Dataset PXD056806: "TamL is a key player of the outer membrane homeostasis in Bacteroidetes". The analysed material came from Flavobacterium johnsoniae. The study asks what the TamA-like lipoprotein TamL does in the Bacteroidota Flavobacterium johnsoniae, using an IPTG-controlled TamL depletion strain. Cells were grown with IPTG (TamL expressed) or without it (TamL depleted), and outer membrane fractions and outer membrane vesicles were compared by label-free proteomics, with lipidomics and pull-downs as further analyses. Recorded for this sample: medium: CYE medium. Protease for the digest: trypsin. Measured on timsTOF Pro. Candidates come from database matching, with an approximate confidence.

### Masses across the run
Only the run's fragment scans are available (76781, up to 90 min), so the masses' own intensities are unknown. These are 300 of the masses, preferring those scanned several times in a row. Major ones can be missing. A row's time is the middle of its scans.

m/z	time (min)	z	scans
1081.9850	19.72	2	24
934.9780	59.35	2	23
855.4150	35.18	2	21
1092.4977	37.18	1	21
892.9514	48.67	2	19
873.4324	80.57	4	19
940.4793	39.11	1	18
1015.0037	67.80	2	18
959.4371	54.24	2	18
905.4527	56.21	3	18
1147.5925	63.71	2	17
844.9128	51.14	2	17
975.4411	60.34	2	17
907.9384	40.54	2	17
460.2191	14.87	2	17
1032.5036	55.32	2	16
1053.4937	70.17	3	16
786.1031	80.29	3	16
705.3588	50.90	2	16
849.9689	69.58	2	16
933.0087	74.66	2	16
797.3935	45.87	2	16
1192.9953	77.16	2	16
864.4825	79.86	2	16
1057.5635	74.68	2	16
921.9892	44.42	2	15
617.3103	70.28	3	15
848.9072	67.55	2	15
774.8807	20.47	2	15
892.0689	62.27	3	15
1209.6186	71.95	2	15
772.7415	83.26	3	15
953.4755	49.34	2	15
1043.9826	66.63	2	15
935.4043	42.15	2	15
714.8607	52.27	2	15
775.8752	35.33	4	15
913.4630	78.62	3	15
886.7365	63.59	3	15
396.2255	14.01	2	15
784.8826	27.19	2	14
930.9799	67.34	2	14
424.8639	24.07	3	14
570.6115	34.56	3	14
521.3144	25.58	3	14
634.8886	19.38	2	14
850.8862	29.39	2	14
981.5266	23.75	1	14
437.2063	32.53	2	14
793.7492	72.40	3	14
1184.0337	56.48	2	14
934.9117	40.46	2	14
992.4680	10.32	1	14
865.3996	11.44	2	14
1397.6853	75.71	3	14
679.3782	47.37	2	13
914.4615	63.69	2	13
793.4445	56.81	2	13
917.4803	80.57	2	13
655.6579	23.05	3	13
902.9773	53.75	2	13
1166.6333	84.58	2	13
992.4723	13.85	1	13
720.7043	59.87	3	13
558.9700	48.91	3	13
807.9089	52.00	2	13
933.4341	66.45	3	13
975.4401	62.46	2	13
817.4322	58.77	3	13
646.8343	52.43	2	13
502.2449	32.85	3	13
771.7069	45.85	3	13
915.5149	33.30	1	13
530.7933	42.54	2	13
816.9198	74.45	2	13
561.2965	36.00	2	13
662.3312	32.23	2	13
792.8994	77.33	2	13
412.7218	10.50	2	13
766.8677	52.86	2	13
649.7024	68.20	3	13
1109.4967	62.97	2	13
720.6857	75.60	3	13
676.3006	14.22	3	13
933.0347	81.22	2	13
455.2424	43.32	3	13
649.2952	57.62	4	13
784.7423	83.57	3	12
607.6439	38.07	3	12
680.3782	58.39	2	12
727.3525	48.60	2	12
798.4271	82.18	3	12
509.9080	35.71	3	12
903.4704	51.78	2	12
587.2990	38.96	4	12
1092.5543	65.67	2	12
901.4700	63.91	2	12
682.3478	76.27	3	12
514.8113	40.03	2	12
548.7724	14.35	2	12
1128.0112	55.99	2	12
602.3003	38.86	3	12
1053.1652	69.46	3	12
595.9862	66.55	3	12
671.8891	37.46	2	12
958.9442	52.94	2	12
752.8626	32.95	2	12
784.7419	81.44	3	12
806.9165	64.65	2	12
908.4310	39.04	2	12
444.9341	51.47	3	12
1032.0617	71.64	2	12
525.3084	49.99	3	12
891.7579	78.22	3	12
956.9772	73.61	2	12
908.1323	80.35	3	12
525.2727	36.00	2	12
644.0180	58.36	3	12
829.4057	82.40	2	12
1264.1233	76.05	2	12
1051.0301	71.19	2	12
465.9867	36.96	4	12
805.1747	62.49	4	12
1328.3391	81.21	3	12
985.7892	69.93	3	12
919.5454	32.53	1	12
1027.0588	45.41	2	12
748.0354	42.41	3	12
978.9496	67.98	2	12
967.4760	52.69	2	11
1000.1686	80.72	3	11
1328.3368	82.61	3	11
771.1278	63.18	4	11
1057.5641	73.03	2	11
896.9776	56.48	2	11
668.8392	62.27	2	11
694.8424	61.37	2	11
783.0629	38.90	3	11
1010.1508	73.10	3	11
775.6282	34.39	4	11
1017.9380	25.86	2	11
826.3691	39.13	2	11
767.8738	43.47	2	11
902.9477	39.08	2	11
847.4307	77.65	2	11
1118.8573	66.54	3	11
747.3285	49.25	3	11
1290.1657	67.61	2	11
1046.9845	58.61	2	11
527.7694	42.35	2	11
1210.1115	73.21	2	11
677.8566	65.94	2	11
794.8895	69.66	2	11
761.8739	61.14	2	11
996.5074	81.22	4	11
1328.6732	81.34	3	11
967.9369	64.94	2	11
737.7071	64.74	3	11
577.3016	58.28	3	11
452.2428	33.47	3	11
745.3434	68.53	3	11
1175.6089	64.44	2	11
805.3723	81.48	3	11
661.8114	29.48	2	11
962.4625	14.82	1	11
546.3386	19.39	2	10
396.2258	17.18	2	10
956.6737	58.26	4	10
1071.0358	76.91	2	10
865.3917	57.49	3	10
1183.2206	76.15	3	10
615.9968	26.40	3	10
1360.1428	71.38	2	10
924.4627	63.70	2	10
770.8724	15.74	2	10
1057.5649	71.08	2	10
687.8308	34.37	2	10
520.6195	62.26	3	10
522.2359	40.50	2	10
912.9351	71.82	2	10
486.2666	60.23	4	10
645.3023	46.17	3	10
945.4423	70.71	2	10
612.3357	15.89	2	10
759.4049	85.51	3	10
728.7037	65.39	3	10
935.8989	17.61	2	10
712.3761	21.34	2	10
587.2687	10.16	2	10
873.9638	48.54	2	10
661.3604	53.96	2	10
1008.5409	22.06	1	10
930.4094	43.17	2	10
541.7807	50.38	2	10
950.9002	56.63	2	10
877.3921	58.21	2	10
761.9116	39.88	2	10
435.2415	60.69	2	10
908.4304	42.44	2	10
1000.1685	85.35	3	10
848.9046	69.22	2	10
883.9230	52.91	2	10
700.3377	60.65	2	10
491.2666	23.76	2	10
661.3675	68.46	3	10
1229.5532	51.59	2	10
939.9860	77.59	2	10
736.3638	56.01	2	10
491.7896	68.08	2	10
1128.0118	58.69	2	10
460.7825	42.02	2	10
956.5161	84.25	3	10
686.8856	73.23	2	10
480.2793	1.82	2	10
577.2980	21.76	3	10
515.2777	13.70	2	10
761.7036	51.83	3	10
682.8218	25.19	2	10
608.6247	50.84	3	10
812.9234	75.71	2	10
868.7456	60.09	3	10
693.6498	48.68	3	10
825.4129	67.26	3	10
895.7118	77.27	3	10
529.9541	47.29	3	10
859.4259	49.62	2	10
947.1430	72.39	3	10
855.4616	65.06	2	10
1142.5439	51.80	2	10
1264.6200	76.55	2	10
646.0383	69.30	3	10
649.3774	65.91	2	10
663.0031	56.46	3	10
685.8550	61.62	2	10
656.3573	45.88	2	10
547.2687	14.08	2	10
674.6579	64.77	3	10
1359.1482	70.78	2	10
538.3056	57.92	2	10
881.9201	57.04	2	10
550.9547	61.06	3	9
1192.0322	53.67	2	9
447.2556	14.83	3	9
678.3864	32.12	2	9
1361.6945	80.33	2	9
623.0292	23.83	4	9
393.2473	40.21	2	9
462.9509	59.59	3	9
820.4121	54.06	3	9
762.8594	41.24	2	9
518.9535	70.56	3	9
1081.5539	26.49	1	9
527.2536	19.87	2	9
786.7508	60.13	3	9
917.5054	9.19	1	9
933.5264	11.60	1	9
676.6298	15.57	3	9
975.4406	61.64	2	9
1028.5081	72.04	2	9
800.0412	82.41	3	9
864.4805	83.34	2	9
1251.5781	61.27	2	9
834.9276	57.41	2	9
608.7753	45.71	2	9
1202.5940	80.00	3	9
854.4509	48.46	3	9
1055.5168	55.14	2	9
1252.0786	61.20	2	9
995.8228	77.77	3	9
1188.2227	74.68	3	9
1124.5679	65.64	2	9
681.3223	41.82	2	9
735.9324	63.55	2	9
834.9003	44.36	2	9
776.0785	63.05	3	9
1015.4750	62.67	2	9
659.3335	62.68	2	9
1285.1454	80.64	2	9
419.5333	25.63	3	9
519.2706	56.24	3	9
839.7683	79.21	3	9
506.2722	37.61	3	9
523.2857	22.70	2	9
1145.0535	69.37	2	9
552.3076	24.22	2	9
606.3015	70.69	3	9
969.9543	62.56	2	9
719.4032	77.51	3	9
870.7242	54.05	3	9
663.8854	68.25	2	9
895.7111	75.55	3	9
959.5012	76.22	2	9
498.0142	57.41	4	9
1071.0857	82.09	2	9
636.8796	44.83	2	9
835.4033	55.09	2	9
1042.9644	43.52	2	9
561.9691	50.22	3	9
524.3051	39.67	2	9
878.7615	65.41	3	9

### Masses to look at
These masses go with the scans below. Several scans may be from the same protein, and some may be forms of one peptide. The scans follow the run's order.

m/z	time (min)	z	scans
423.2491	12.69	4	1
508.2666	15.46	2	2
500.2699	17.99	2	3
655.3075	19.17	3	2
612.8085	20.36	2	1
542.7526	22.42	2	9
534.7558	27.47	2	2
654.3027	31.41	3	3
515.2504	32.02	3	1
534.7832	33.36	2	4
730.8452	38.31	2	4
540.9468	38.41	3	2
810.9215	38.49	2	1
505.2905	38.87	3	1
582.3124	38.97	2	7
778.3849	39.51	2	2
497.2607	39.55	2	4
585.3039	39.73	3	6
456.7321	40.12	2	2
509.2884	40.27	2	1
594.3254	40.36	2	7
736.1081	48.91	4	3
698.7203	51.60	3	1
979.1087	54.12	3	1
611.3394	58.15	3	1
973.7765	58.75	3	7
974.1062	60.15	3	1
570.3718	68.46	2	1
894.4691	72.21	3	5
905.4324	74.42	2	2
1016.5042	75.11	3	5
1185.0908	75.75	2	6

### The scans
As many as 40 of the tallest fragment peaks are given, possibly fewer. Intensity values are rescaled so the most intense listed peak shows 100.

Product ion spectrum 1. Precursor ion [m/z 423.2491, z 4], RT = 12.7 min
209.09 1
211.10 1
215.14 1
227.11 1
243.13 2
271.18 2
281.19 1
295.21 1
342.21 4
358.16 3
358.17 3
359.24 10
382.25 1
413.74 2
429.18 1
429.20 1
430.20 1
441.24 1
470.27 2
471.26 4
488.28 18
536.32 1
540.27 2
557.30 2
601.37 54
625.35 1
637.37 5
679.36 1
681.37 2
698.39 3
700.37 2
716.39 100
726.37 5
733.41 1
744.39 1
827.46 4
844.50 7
Explained peaks:
471.26,y4-H2O
601.37,b11(2+)
698.39,y7-H2O
716.39,y7
733.41,b6
827.46,y8-NH3
844.50,y8
Matches: {"KFAWISLKGGISLNR": 0.70}
From: Transcriptional regulator, TetR family (Fjoh_3104, A5FF95), if the peptide is right

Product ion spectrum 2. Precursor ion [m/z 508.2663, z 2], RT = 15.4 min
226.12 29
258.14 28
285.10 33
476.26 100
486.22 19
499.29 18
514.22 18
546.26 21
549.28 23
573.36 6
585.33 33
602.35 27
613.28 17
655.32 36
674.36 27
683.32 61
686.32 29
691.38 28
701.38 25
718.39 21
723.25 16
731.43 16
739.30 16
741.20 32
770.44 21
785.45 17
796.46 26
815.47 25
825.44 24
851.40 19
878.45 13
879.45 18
Explained peaks:
285.10,b2
683.32,b6
718.39,b7-CH4SO
731.43,y7
851.40,b8-H2O
878.45,y8
Matches: {"HM[Oxidation]VEVAVSK": 0.90}
From: Short-chain dehydrogenase/reductase SDR (Fjoh_0075, A5FNW1)

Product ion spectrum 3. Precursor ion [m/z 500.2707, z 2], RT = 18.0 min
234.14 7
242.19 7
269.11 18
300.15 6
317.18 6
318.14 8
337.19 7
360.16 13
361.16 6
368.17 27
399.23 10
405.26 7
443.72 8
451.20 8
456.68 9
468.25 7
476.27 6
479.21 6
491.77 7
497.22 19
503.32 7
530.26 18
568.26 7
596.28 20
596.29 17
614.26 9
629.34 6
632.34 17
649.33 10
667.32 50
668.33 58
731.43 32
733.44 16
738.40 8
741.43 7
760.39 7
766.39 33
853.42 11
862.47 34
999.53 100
Against scan 2, this peptide measures about 15.99 Da lighter. The peaks in common include scan 2's y7. Moved by the same mass: that scan's b2 to 269.11, b6 to 667.32, y8 to 862.47.
Explained peaks:
269.11,b2
300.15,internal EVA
360.16,internal MVE
368.17,b3
399.23,internal VEVA
479.21,b4-H2O
497.22,b4
503.32,y5
596.29,b5
667.32,b6
731.43,y7
738.40,a7
766.39,b7
853.42,b8
862.47,y8
999.53,parent
Matches: {"HMVEVAVSK": 0.99}
From: Short-chain dehydrogenase/reductase SDR (Fjoh_0075, A5FNW1)

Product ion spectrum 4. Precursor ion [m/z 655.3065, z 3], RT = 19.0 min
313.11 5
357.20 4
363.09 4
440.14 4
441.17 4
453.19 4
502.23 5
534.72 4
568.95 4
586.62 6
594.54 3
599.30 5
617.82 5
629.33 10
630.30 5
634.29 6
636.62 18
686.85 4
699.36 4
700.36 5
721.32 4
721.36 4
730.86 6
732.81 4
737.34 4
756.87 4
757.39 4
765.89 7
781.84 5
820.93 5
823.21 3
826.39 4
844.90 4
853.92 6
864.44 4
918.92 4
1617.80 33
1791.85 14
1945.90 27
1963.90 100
Explained peaks:
534.72,b11-H2O(2+)
568.95,y16(3+)
629.33,y11(2+)
686.85,y12(2+)
721.36,y13-H2O(2+)
756.87,y14-H2O(2+)
757.39,y14-NH3(2+)
765.89,y14(2+)
1617.80,y15
1791.85,y17
1963.90,parent
Matches: {"GDSSSASDNKHM[Oxidation]VEVAVSK": 0.90}
From: Short-chain dehydrogenase/reductase SDR (Fjoh_0075, A5FNW1)

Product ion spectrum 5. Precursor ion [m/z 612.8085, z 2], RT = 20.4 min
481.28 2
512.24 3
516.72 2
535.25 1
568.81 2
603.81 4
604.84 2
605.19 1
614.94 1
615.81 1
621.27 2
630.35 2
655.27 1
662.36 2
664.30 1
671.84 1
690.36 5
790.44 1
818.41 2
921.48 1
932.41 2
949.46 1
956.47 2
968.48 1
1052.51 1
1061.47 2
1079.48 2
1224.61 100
Explained peaks:
535.25,y4
603.81,parent-H2O(2+)
662.36,a5
664.30,y5
690.36,b5
818.41,b6
949.46,b7
1061.47,b8-NH3
1224.61,parent
Matches: {"RYQLEQMEK": 0.85}
From: Short-chain dehydrogenase/reductase SDR (Fjoh_0075, A5FNW1)

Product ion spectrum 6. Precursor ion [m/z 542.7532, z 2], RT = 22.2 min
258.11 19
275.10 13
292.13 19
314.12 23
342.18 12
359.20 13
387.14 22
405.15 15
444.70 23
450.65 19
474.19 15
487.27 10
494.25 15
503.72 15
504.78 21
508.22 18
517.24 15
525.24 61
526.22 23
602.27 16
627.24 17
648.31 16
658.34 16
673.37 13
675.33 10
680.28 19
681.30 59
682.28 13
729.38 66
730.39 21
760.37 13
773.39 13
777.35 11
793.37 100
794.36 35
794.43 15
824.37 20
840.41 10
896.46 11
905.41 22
Explained peaks:
275.10,b2-NH3
292.13,b2
517.24,b4-NH3
680.28,y5
729.38,y6-CH4SO
793.37,y6
Matches: {"YQLEQM[Oxidation]EK": 0.90}
From: Short-chain dehydrogenase/reductase SDR (Fjoh_0075, A5FNW1)

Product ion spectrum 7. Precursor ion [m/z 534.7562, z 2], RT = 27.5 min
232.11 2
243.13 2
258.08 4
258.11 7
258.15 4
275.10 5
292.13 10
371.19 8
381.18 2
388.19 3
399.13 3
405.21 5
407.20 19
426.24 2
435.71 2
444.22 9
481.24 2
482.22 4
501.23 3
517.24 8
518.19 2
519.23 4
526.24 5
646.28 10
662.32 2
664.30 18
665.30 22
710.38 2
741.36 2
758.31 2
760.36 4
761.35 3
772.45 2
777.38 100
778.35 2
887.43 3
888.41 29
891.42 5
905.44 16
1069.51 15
Compared with scan 6, the neutral mass is about 15.99 Da lighter. The peaks in common include that scan's b2. Moved by the same mass: scan 6's y5 to 664.30, y6 to 777.38.
Explained peaks:
243.13,internal LE
258.15,y2-H2O
292.13,b2
371.19,internal QLE
388.19,b3-NH3
405.21,b3
407.20,y3
444.22,y7-H2O(2+)
518.19,internal EQME
526.24,parent-NH3(2+)
646.28,y5-H2O
662.32,b5
664.30,y5
760.36,y6-NH3
777.38,y6
887.43,y7-H2O
888.41,y7-NH3
905.44,y7
Matches: {"YQLEQMEK": 0.99}
From: Short-chain dehydrogenase/reductase SDR (Fjoh_0075, A5FNW1)

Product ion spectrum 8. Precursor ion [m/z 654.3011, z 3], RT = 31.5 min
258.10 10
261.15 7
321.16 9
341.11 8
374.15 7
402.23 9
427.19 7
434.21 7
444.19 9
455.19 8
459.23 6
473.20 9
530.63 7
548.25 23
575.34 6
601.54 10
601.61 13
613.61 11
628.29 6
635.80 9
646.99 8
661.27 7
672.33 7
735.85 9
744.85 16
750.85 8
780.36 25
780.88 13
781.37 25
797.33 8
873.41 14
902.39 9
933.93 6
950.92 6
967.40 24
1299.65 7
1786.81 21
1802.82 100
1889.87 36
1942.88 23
Explained peaks:
261.15,y2
455.19,b6-H2O
473.20,b6
548.25,y11(2+)
735.85,y14-H2O(2+)
744.85,y14(2+)
780.36,y15(2+)
873.41,y17(2+)
967.40,y10
1802.82,y18
1889.87,y19
Matches: {"ASGGEAFFVKGDSSSASDNK": 0.90}
From: Short-chain dehydrogenase/reductase SDR (Fjoh_0075, A5FNW1)

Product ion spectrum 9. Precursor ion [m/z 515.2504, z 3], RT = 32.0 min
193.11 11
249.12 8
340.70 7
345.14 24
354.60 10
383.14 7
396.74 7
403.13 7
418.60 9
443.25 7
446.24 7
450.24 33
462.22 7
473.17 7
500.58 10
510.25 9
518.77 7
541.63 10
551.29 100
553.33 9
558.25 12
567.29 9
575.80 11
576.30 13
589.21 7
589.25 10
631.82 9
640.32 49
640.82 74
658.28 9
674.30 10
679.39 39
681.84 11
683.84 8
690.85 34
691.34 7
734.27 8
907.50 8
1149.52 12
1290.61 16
Explained peaks:
249.12,internal TF
396.74,y7(2+)
450.24,y4
518.77,y9(2+)
551.29,y5
567.29,y10-NH3(2+)
575.80,y10(2+)
576.30,y10(2+) isotope
631.82,y11-NH3(2+)
640.32,y11(2+)
640.82,y11(2+) isotope
679.39,y6
681.84,y12-H2O(2+)
690.85,y12(2+)
734.27,b6-H2O
907.50,y8
Matches: {"YTENEDIKTFAGR": 0.99}
From: YaiO beta-barrel domain-containing protein (Fjoh_3923, A5FCY8)

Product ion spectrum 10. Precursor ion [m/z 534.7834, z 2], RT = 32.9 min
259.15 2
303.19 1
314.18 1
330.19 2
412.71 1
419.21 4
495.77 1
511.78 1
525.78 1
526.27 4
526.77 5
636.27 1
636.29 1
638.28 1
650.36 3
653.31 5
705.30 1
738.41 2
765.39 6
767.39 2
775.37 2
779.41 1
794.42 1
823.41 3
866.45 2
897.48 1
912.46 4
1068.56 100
Explained peaks:
419.21,b3
525.78,parent-H2O(2+)
526.27,parent-NH3(2+)
526.77,parent-NH3(2+) isotope
650.36,y6
653.31,b5
765.39,y7
823.41,b7
912.46,y8
1068.56,parent
Matches: {"RFDYALGAR": 0.99}
From: YaiO beta-barrel domain-containing protein (Fjoh_3923, A5FCY8)

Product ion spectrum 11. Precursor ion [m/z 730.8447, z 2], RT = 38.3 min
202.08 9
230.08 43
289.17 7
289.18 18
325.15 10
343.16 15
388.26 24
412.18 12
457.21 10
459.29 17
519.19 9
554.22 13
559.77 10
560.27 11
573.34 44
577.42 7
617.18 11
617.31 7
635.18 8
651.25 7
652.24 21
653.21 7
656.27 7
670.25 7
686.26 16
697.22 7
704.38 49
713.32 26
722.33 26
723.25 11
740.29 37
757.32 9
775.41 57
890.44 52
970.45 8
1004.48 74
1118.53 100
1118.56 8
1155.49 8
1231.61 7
Explained peaks:
202.08,a2
230.08,b2
289.18,y3
325.15,b3-H2O
343.16,b3
388.26,y4
457.21,b4
459.29,y5
554.22,b5-NH3
559.77,y11(2+)
573.34,y6
704.38,y7
722.33,parent-NH3(2+)
740.29,b7-NH3
757.32,b7
775.41,y8
890.44,y9
1004.48,y10
1118.53,y11
1155.49,b11-NH3
1231.61,y12
Matches: {"DNLNNDAMNAVAAK": 0.99}
From: Short-chain dehydrogenase/reductase SDR (Fjoh_0075, A5FNW1)

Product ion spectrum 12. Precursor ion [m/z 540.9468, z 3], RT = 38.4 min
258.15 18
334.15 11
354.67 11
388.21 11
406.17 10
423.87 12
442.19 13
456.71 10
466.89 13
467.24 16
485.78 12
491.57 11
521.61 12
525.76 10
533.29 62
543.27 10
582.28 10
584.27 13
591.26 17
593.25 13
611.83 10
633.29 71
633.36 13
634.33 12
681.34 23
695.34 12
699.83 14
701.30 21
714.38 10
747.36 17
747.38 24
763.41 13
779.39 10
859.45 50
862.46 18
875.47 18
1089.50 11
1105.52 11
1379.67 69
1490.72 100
Explained peaks:
258.15,y2-NH3
406.17,internal QNY
485.78,b8-H2O(2+)
543.27,y9-NH3(2+)
633.29,y5
681.34,y11-H2O(2+)
859.45,y7
875.47,b7
1379.67,y11
1490.72,y12-NH3
Matches: {"LQNYDKLLNEDQK": 0.90}
From: Energy-dependent translational throttle protein EttA (ettA, A0A1M5SNN9)

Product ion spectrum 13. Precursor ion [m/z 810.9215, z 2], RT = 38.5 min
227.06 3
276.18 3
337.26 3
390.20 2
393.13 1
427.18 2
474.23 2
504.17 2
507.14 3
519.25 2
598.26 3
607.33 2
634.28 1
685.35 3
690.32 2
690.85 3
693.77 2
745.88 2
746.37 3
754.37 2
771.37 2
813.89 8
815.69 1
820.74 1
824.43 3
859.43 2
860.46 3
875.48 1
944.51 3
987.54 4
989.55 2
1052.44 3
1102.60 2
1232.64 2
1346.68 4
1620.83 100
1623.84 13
Explained peaks:
390.20,y3
519.25,b4
607.33,b10-H2O(2+)
634.28,b5
746.37,y6
754.37,y12(2+)
875.48,b7
987.54,y8
1102.60,b9
1346.68,b11
1620.83,parent
Matches: {"LQNYDKLLNEDQK": 0.90}
From: Energy-dependent translational throttle protein EttA (ettA, A0A1M5SNN9)

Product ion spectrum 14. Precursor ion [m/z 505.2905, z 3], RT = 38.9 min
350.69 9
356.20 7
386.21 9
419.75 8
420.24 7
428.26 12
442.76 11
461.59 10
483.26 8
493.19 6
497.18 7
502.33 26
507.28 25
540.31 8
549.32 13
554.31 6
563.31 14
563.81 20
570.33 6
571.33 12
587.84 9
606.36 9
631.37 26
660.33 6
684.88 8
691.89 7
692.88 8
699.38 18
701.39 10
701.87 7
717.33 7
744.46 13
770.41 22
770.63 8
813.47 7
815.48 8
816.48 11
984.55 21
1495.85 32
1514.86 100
Explained peaks:
502.33,y4
554.31,b10-H2O(2+)
563.31,b10(2+)
570.33,b5
631.37,y5
691.89,y12-H2O(2+)
699.38,b6
744.46,y6
770.41,b7
815.48,y7
Matches: {"IGRDKEALEIIEK": 0.99}
From: YaiO beta-barrel domain-containing protein (Fjoh_3923, A5FCY8)

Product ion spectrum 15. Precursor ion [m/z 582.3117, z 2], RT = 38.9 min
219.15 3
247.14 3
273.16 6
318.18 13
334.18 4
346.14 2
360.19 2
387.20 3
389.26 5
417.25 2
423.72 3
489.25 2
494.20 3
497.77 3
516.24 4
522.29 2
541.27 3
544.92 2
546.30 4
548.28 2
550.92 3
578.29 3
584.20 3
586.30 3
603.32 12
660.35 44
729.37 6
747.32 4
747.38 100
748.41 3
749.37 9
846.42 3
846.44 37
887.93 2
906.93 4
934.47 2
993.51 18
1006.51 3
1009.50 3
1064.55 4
Explained peaks:
219.15,internal FV-CO
247.14,internal FV
318.18,b3
334.18,internal FVS
417.25,b4
423.72,y10(2+)
546.30,y6
586.30,y7-NH3
603.32,y7
660.35,y8
729.37,y9-H2O
747.38,y9
846.44,y10
993.51,y11
1064.55,y12
Matches: {"VAFVSGGGSGIGR": 0.99}
From: Short-chain dehydrogenase/reductase SDR (Fjoh_0075, A5FNW1)

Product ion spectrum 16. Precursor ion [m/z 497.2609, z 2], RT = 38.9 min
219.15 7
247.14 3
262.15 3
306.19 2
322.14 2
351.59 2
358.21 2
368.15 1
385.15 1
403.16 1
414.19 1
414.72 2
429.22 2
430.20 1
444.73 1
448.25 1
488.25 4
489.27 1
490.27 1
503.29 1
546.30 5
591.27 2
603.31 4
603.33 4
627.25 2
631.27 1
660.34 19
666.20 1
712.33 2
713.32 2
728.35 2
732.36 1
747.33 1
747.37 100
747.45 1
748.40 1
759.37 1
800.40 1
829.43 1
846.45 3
Against scan 15, this peptide measures about 170.10 Da lighter. Shared peaks include scan 15's y6, y7, y8, y9 and y10. Shifted by that mass: that scan's b4 to 247.14 (b2 here).
Explained peaks:
219.15,a2
247.14,b2
306.19,a3
414.72,y10-H2O(2+)
430.20,b5-H2O
488.25,parent-H2O(2+)
489.27,y5
546.30,y6
603.33,y7
660.34,y8
747.37,y9
829.43,y10-NH3
846.45,y10
Matches: {"FVSGGGSGIGR": 0.99}
From: Short-chain dehydrogenase/reductase SDR (Fjoh_0075, A5FNW1)

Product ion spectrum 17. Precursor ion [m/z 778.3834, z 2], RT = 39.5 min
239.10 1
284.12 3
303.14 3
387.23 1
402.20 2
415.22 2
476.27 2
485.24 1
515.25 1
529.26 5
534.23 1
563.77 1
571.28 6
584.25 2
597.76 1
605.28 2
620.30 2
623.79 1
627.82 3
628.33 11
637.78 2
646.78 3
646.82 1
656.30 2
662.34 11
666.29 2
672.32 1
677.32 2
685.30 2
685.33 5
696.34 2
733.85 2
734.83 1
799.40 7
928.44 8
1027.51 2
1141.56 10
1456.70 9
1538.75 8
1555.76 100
Explained peaks:
284.12,b3-H2O
387.23,a4
415.22,b4
476.27,y4
529.26,b5
571.28,y10(2+)
605.28,b11(2+)
627.82,y11(2+)
628.33,b6
646.78,b12-H2O(2+)
662.34,y6
685.33,y12(2+)
696.34,b13-H2O(2+)
799.40,y7
928.44,y8
1027.51,y9
1141.56,y10
1456.70,y13
1555.76,parent
Matches: {"VSDINVEHGEETVK": 0.99}
From: Short-chain dehydrogenase/reductase SDR (Fjoh_0075, A5FNW1)

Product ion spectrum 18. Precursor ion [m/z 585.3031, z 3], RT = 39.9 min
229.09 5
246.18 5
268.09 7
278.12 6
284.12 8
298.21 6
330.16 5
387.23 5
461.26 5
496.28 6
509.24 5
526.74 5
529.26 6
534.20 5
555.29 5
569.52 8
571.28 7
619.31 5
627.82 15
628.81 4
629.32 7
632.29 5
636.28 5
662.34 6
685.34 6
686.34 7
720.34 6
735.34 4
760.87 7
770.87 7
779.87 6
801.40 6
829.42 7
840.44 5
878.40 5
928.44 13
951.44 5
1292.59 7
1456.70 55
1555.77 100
Compared with scan 17, this peptide measures about 198.14 Da heavier. Shared peaks include that scan's y6, y8, y10(2+), y11(2+), y12(2+) and y13.
Explained peaks:
246.18,y2
298.21,b3
571.28,y10(2+)
619.31,y11-NH3(2+)
627.82,y11(2+)
662.34,y6
685.34,y12(2+)
720.34,y13-NH3(2+)
928.44,y8
1456.70,y13
1555.77,y14
Matches: {"VVVSDINVEHGEETVK": 0.99}
From: Short-chain dehydrogenase/reductase SDR (Fjoh_0075, A5FNW1)

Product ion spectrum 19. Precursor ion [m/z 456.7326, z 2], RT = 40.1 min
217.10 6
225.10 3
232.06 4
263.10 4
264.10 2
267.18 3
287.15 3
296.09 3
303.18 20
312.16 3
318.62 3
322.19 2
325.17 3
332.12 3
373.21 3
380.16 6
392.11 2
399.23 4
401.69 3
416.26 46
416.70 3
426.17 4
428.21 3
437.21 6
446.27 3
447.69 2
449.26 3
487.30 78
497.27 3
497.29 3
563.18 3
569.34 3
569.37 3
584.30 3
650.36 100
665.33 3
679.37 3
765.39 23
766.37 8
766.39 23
Compared with scan 10, the neutral mass is about 156.10 Da lighter. Recurring here: scan 10's y6 and y7. Shifted by that mass: that scan's b3 to 263.10 (b2 here).
Explained peaks:
263.10,b2
303.18,y3
399.23,y4-NH3
416.26,y4
426.17,b3
487.30,y5
650.36,y6
765.39,y7
Matches: {"FDYALGAR": 0.99}
From: YaiO beta-barrel domain-containing protein (Fjoh_3923, A5FCY8)

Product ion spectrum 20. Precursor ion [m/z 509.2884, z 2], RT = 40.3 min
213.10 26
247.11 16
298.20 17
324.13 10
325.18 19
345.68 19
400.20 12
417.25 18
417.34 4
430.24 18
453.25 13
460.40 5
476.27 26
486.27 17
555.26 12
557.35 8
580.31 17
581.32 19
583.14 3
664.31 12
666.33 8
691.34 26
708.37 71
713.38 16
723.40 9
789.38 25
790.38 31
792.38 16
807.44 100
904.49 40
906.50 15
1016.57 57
Explained peaks:
345.68,y5-H2O(2+)
417.25,y3
580.31,y4
691.34,y5-NH3
708.37,y5
807.44,y6
904.49,y7
Matches: {"IPVQYIER": 0.99}
From: Exopolysaccharide biosynthesis polyprenyl glycosylphosphotransferase (SAMN05444388_103278, A0A1M5L057)

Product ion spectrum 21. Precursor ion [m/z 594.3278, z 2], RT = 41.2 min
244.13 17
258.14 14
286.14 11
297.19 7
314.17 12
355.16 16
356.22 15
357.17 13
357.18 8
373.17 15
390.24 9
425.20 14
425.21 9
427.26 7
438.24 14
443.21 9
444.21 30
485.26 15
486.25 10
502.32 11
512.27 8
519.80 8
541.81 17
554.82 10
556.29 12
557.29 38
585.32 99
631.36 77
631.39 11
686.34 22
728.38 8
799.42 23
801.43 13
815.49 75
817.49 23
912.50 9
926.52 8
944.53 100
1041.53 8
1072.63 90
Relative to scan 14, this peptide measures about 326.21 Da lighter. The peaks in common include scan 14's y4, y5 and y7. Shifted by that mass: that scan's b5 to 244.13 (b2 here), b6 to 373.17 (b3 here), b7 to 444.21 (b4 here).
Explained peaks:
244.13,b2
258.14,y2-H2O
314.17,internal EAL
355.16,b3-H2O
356.22,internal LEI
373.17,b3
427.26,internal ALEI
443.21,internal EALE
444.21,b4
502.32,y4
512.27,b9-H2O(2+)
557.29,b5
585.32,parent-H2O(2+)
631.36,y5
686.34,b6
799.42,b7
815.49,y7
912.50,b8
926.52,y8-H2O
944.53,y8
1041.53,b9
1072.63,y9
Matches: {"DKEALEIIEK": 0.99}
From: YaiO beta-barrel domain-containing protein (Fjoh_3923, A5FCY8)

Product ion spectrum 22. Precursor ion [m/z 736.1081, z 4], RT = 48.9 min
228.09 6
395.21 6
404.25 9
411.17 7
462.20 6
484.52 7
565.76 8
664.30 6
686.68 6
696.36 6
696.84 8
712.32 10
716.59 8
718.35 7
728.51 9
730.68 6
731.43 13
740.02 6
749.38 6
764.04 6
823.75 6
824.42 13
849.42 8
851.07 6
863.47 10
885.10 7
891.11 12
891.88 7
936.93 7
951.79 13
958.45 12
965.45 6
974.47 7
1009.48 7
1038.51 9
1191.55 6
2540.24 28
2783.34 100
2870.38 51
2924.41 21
Relative to scan 8, this peptide measures about 980.52 Da heavier. Shifted by that mass, divided by the ion's charge: scan 8's y11(2+) to 1038.51 (y20(2+) here), y18 to 2783.34 (y27 here), y19 to 2870.38 (y28 here).
Explained peaks:
404.25,y4
718.35,y28(4+)
731.43,y7
749.38,y14-NH3(2+)
823.75,y23(3+)
936.93,y18-H2O(2+)
965.45,y19-H2O(2+)
974.47,y19(2+)
1038.51,y20(2+)
2540.24,y24
2783.34,y27
2870.38,y28
Matches: {"ASGGEAFFVKGDSSSASDNKHMVEVAVSK": 0.90}
From: Short-chain dehydrogenase/reductase SDR (Fjoh_0075, A5FNW1)

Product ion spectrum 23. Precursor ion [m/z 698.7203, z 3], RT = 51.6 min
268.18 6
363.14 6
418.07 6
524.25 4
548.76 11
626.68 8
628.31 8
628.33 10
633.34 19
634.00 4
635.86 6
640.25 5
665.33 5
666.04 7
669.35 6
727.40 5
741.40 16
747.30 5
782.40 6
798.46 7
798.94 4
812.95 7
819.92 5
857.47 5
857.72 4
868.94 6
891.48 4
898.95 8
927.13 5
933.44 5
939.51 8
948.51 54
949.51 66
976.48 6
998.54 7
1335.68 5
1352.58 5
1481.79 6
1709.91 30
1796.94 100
Explained peaks:
727.40,b7
741.40,y13(2+)
939.51,y17-H2O(2+)
948.51,y17(2+)
1481.79,y13
1709.91,y15
1796.94,y16
Matches: {"VVVSDINVEHGEETVKVIK": 0.90}
From: Short-chain dehydrogenase/reductase SDR (Fjoh_0075, A5FNW1)

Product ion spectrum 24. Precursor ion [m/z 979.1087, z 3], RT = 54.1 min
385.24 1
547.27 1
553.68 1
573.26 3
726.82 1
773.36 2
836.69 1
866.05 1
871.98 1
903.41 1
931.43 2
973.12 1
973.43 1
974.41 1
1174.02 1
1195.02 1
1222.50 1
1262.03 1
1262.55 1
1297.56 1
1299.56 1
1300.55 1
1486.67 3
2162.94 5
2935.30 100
Explained peaks:
547.27,y4
573.26,b5
773.36,y6
973.12,parent-H2O(3+)
973.43,parent-NH3(3+)
1195.02,b23(2+)
1262.03,y23(2+)
1297.56,y24(2+)
1486.67,b15
2162.94,b21
2935.30,parent
Matches: {"LDIAC[Carbamidomethyl]NNAGM[Oxidation]GGPAKPTGEYEPEAWDR": 0.60}
From: Short-chain dehydrogenase/reductase SDR (Fjoh_0075, A5FNW1), if the peptide is right

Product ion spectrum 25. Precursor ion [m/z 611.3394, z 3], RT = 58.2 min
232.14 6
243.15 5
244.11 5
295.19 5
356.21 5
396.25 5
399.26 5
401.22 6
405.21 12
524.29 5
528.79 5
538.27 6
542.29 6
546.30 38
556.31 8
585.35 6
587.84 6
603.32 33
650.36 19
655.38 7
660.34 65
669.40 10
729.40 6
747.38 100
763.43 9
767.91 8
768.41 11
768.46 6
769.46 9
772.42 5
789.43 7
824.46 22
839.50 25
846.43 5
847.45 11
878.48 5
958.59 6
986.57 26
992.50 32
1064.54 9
Relative to scan 15, the neutral mass is about 668.39 Da heavier. Shared peaks include scan 15's y6, y7, y8, y9, y10 and y12. Moved by the same mass: that scan's b3 to 986.57 (b9 here).
Explained peaks:
232.14,y2
405.21,internal AFVS
546.30,y6
603.32,y7
660.34,y8
669.40,b6
747.38,y9
767.91,y16(2+)
768.41,y16(2+) isotope
768.46,b7
824.46,y17(2+)
839.50,b8
846.43,y10
986.57,b9
1064.54,y12
Matches: {"ALLENKVAFVSGGGSGIGR": 0.99}
From: Short-chain dehydrogenase/reductase SDR (Fjoh_0075, A5FNW1)

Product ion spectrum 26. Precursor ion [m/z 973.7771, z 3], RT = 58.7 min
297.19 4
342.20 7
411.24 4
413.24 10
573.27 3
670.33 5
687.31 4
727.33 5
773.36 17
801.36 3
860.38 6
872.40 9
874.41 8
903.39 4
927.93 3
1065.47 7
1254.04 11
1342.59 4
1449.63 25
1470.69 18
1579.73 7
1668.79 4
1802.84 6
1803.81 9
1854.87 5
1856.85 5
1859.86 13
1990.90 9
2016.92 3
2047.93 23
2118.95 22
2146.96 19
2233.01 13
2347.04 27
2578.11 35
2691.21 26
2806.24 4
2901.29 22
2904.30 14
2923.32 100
Explained peaks:
297.19,internal PAK
342.20,b3
413.24,b4
573.27,b5
687.31,b6
727.33,b15-NH3(2+)
773.36,y6
801.36,b7
872.40,b8
927.93,b19(2+)
1065.47,y8
1254.04,y23(2+)
1342.59,b14
1449.63,y12
1470.69,b15
1668.79,b17
1802.84,y16
1854.87,b19
1859.86,y17
1990.90,y18
2047.93,y19
2118.95,y20
2146.96,b21
2233.01,y21
2347.04,y22
2578.11,y24
2691.21,y25
2806.24,y26
Matches: {"LDIAC[Carbamidomethyl]NNAGMGGPAKPTGEYEPEAWDR": 0.99}
From: Short-chain dehydrogenase/reductase SDR (Fjoh_0075, A5FNW1)

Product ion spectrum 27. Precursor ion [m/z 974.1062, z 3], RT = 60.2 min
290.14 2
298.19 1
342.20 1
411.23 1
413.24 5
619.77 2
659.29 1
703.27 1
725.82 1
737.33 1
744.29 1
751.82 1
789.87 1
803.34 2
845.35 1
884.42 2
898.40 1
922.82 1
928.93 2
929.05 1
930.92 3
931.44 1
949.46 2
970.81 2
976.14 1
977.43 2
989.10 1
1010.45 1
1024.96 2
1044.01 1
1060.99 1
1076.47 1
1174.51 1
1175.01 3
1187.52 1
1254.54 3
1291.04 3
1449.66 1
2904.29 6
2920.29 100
Explained peaks: none
Matches: none found

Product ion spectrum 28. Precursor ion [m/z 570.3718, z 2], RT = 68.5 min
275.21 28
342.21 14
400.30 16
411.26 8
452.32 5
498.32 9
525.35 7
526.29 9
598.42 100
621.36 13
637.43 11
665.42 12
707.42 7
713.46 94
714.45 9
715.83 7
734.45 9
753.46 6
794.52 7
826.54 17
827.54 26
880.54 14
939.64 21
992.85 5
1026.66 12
Explained peaks:
275.21,y2
342.21,internal LID
452.32,internal PLLK
598.42,y5
621.36,b6-H2O
713.46,y6
734.45,b7-H2O
826.54,y7
1026.66,y9
Matches: {"LSLIDPLLKK": 0.99}
From: YaiO beta-barrel domain-containing protein (Fjoh_3923, A5FCY8)

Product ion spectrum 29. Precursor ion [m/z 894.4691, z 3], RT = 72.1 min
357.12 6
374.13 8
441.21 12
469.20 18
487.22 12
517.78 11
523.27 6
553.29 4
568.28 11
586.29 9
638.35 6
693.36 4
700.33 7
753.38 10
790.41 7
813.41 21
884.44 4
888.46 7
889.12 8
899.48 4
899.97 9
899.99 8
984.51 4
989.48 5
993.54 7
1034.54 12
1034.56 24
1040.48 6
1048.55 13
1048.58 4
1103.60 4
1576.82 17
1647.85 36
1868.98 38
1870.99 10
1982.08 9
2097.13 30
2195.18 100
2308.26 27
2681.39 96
Explained peaks:
374.13,b5
469.20,b6-H2O
487.22,b6
517.78,y10(2+)
553.29,y11(2+)
568.28,b7-H2O
586.29,b7
638.35,y13(2+)
693.36,y14-H2O(2+)
700.33,b8
753.38,b16(2+)
790.41,y16-H2O(2+)
813.41,b9
884.44,b10
888.46,parent-H2O(3+)
899.48,y18(2+)
899.99,y18(2+) isotope
1034.56,y10
1048.55,y21(2+)
1576.82,b17
1647.85,b18
1868.98,y19
1982.08,y20
2195.18,y22
2308.26,y23
2681.39,parent
Matches: {"N[Deamidated]GGGSIVNIASIHGQVAAPLSPAYTASK": 0.85}
From: Short-chain dehydrogenase/reductase SDR (Fjoh_0075, A5FNW1)

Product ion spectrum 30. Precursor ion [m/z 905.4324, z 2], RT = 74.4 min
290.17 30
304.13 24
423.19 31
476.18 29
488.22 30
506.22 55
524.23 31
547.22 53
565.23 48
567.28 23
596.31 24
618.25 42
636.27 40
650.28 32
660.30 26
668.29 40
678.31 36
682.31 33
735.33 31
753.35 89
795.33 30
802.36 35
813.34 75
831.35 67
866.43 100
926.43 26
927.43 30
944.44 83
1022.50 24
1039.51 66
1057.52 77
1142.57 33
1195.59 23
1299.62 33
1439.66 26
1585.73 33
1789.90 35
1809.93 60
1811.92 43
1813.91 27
Explained peaks:
290.17,y3
304.13,b3-H2O
423.19,b4
506.22,b5-H2O
524.23,b5
567.28,y6
650.28,b7-H2O
668.29,b7
682.31,y7
735.33,y8-H2O
753.35,y8
813.34,b8-H2O
831.35,b8
866.43,y9
926.43,b9-H2O
927.43,b9-H2O isotope
944.44,b9
1039.51,b10-H2O
1057.52,b10
1142.57,y11
Matches: {"SSFTTGSYIIADGGYTAV": 0.99}
From: Short-chain dehydrogenase/reductase SDR (Fjoh_0075, A5FNW1)

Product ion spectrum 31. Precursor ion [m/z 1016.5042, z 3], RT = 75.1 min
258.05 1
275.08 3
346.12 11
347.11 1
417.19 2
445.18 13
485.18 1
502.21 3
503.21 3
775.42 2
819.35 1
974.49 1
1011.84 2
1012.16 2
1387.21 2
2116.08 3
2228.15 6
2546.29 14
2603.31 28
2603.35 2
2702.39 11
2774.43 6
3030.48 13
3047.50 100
Explained peaks:
258.05,b2-NH3
275.08,b2
346.12,b3
417.19,a4
445.18,b4
485.18,b5-NH3
502.21,b5
775.42,y8
819.35,b8
1387.21,y27(2+)
2116.08,y20
2546.29,y24
2603.31,y25
2702.39,y26
3047.50,parent
Matches: {"C[Carbamidomethyl]NAVGPGYIETALLKDNLNNDAMNAVAAK": 0.90}
From: Short-chain dehydrogenase/reductase SDR (Fjoh_0075, A5FNW1)

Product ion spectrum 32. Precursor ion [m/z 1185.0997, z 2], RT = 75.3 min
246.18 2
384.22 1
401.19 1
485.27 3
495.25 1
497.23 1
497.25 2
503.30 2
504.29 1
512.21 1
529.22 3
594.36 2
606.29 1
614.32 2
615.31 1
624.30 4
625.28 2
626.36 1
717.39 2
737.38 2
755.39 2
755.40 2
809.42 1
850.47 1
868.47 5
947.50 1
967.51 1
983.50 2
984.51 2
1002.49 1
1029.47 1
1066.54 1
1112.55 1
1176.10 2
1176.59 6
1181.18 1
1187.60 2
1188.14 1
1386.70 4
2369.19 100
Explained peaks:
384.22,internal GNVL
503.30,y4
529.22,b5
624.30,b6-H2O
625.28,b6-NH3
717.39,y6
737.38,b7-H2O
755.39,b7
850.47,b8-H2O
868.47,b8
983.50,b9
984.51,b9 isotope
1112.55,b10
1176.10,parent-H2O(2+)
1176.59,parent-NH3(2+)
1386.70,y12
2369.19,parent
Matches: {"EEGNVLLLDEPTNDLDVNTLR": 0.90}
From: Energy-dependent translational throttle protein EttA (ettA, A0A1M5SNN9)

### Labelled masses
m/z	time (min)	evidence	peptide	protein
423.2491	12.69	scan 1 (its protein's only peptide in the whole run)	KFAWISLKGGISLNR (uncertain)	Transcriptional regulator, TetR family (A5FF95), if the peptide is right (rests on one peptide)
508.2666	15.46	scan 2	HM[Oxidation]VEVAVSK	Short-chain dehydrogenase/reductase SDR (A5FNW1)
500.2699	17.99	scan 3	HMVEVAVSK	Short-chain dehydrogenase/reductase SDR (A5FNW1)
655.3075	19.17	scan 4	GDSSSASDNKHM[Oxidation]VEVAVSK	Short-chain dehydrogenase/reductase SDR (A5FNW1)
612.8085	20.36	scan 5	RYQLEQMEK	Short-chain dehydrogenase/reductase SDR (A5FNW1)
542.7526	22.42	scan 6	YQLEQM[Oxidation]EK	Short-chain dehydrogenase/reductase SDR (A5FNW1)
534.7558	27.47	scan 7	YQLEQMEK	Short-chain dehydrogenase/reductase SDR (A5FNW1)
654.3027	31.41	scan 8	ASGGEAFFVKGDSSSASDNK	Short-chain dehydrogenase/reductase SDR (A5FNW1)
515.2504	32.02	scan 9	YTENEDIKTFAGR	YaiO beta-barrel domain-containing protein (A5FCY8)
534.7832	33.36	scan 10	RFDYALGAR	YaiO beta-barrel domain-containing protein (A5FCY8)
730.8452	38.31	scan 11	DNLNNDAMNAVAAK	Short-chain dehydrogenase/reductase SDR (A5FNW1)
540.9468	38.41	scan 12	LQNYDKLLNEDQK	ettA
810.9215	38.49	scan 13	LQNYDKLLNEDQK	ettA
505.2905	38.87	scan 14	IGRDKEALEIIEK	YaiO beta-barrel domain-containing protein (A5FCY8)
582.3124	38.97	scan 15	VAFVSGGGSGIGR	Short-chain dehydrogenase/reductase SDR (A5FNW1)
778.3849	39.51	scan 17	VSDINVEHGEETVK	Short-chain dehydrogenase/reductase SDR (A5FNW1)
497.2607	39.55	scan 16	FVSGGGSGIGR	Short-chain dehydrogenase/reductase SDR (A5FNW1)
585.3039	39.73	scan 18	VVVSDINVEHGEETVK	Short-chain dehydrogenase/reductase SDR (A5FNW1)
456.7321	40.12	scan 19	FDYALGAR	YaiO beta-barrel domain-containing protein (A5FCY8)
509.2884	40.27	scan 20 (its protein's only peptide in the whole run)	IPVQYIER	Exopolysaccharide biosynthesis polyprenyl glycosylphosphotransferase (A0A1M5L057) (rests on one peptide)
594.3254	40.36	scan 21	DKEALEIIEK	YaiO beta-barrel domain-containing protein (A5FCY8)
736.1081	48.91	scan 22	ASGGEAFFVKGDSSSASDNKHMVEVAVSK	Short-chain dehydrogenase/reductase SDR (A5FNW1)
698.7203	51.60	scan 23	VVVSDINVEHGEETVKVIK	Short-chain dehydrogenase/reductase SDR (A5FNW1)
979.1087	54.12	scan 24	LDIAC[Carbamidomethyl]NNAGM[Oxidation]GGPAKPTGEYEPEAWDR (uncertain)	Short-chain dehydrogenase/reductase SDR (A5FNW1), if the peptide is right
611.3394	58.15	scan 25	ALLENKVAFVSGGGSGIGR	Short-chain dehydrogenase/reductase SDR (A5FNW1)
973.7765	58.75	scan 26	LDIAC[Carbamidomethyl]NNAGMGGPAKPTGEYEPEAWDR	Short-chain dehydrogenase/reductase SDR (A5FNW1)
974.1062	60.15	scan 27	unassigned	-
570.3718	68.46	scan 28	LSLIDPLLKK	YaiO beta-barrel domain-containing protein (A5FCY8)
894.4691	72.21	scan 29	N[Deamidated]GGGSIVNIASIHGQVAAPLSPAYTASK	Short-chain dehydrogenase/reductase SDR (A5FNW1)
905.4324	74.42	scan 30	SSFTTGSYIIADGGYTAV	Short-chain dehydrogenase/reductase SDR (A5FNW1)
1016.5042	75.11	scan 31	C[Carbamidomethyl]NAVGPGYIETALLKDNLNNDAMNAVAAK	Short-chain dehydrogenase/reductase SDR (A5FNW1)
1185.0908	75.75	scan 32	EEGNVLLLDEPTNDLDVNTLR	ettA

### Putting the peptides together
- Scans 2, 3, 4, 5, 6, 7, 8, 11, 15, 16, 17, 18, 22, 23, 25, 26, 29, 30 and 31: 17 peptides of Short-chain dehydrogenase/reductase SDR (Fjoh_0075, A5FNW1). These scans cover residues 2-20, 33-80, 84-110, 124-160, 181-209 and 233-250 of its 250 residues. Scan 24 may belong here too.
- Scans 9, 10, 14, 19, 21 and 28: 6 peptides of YaiO beta-barrel domain-containing protein (Fjoh_3923, A5FCY8). These scans cover residues 44-66, 139-151 and 270-278 of its 404 residues.
- Scans 12, 13 and 32: 2 peptides of Energy-dependent translational throttle protein EttA (ettA, A0A1M5SNN9). These scans cover residues 300-312 and 470-490 of its 563 residues.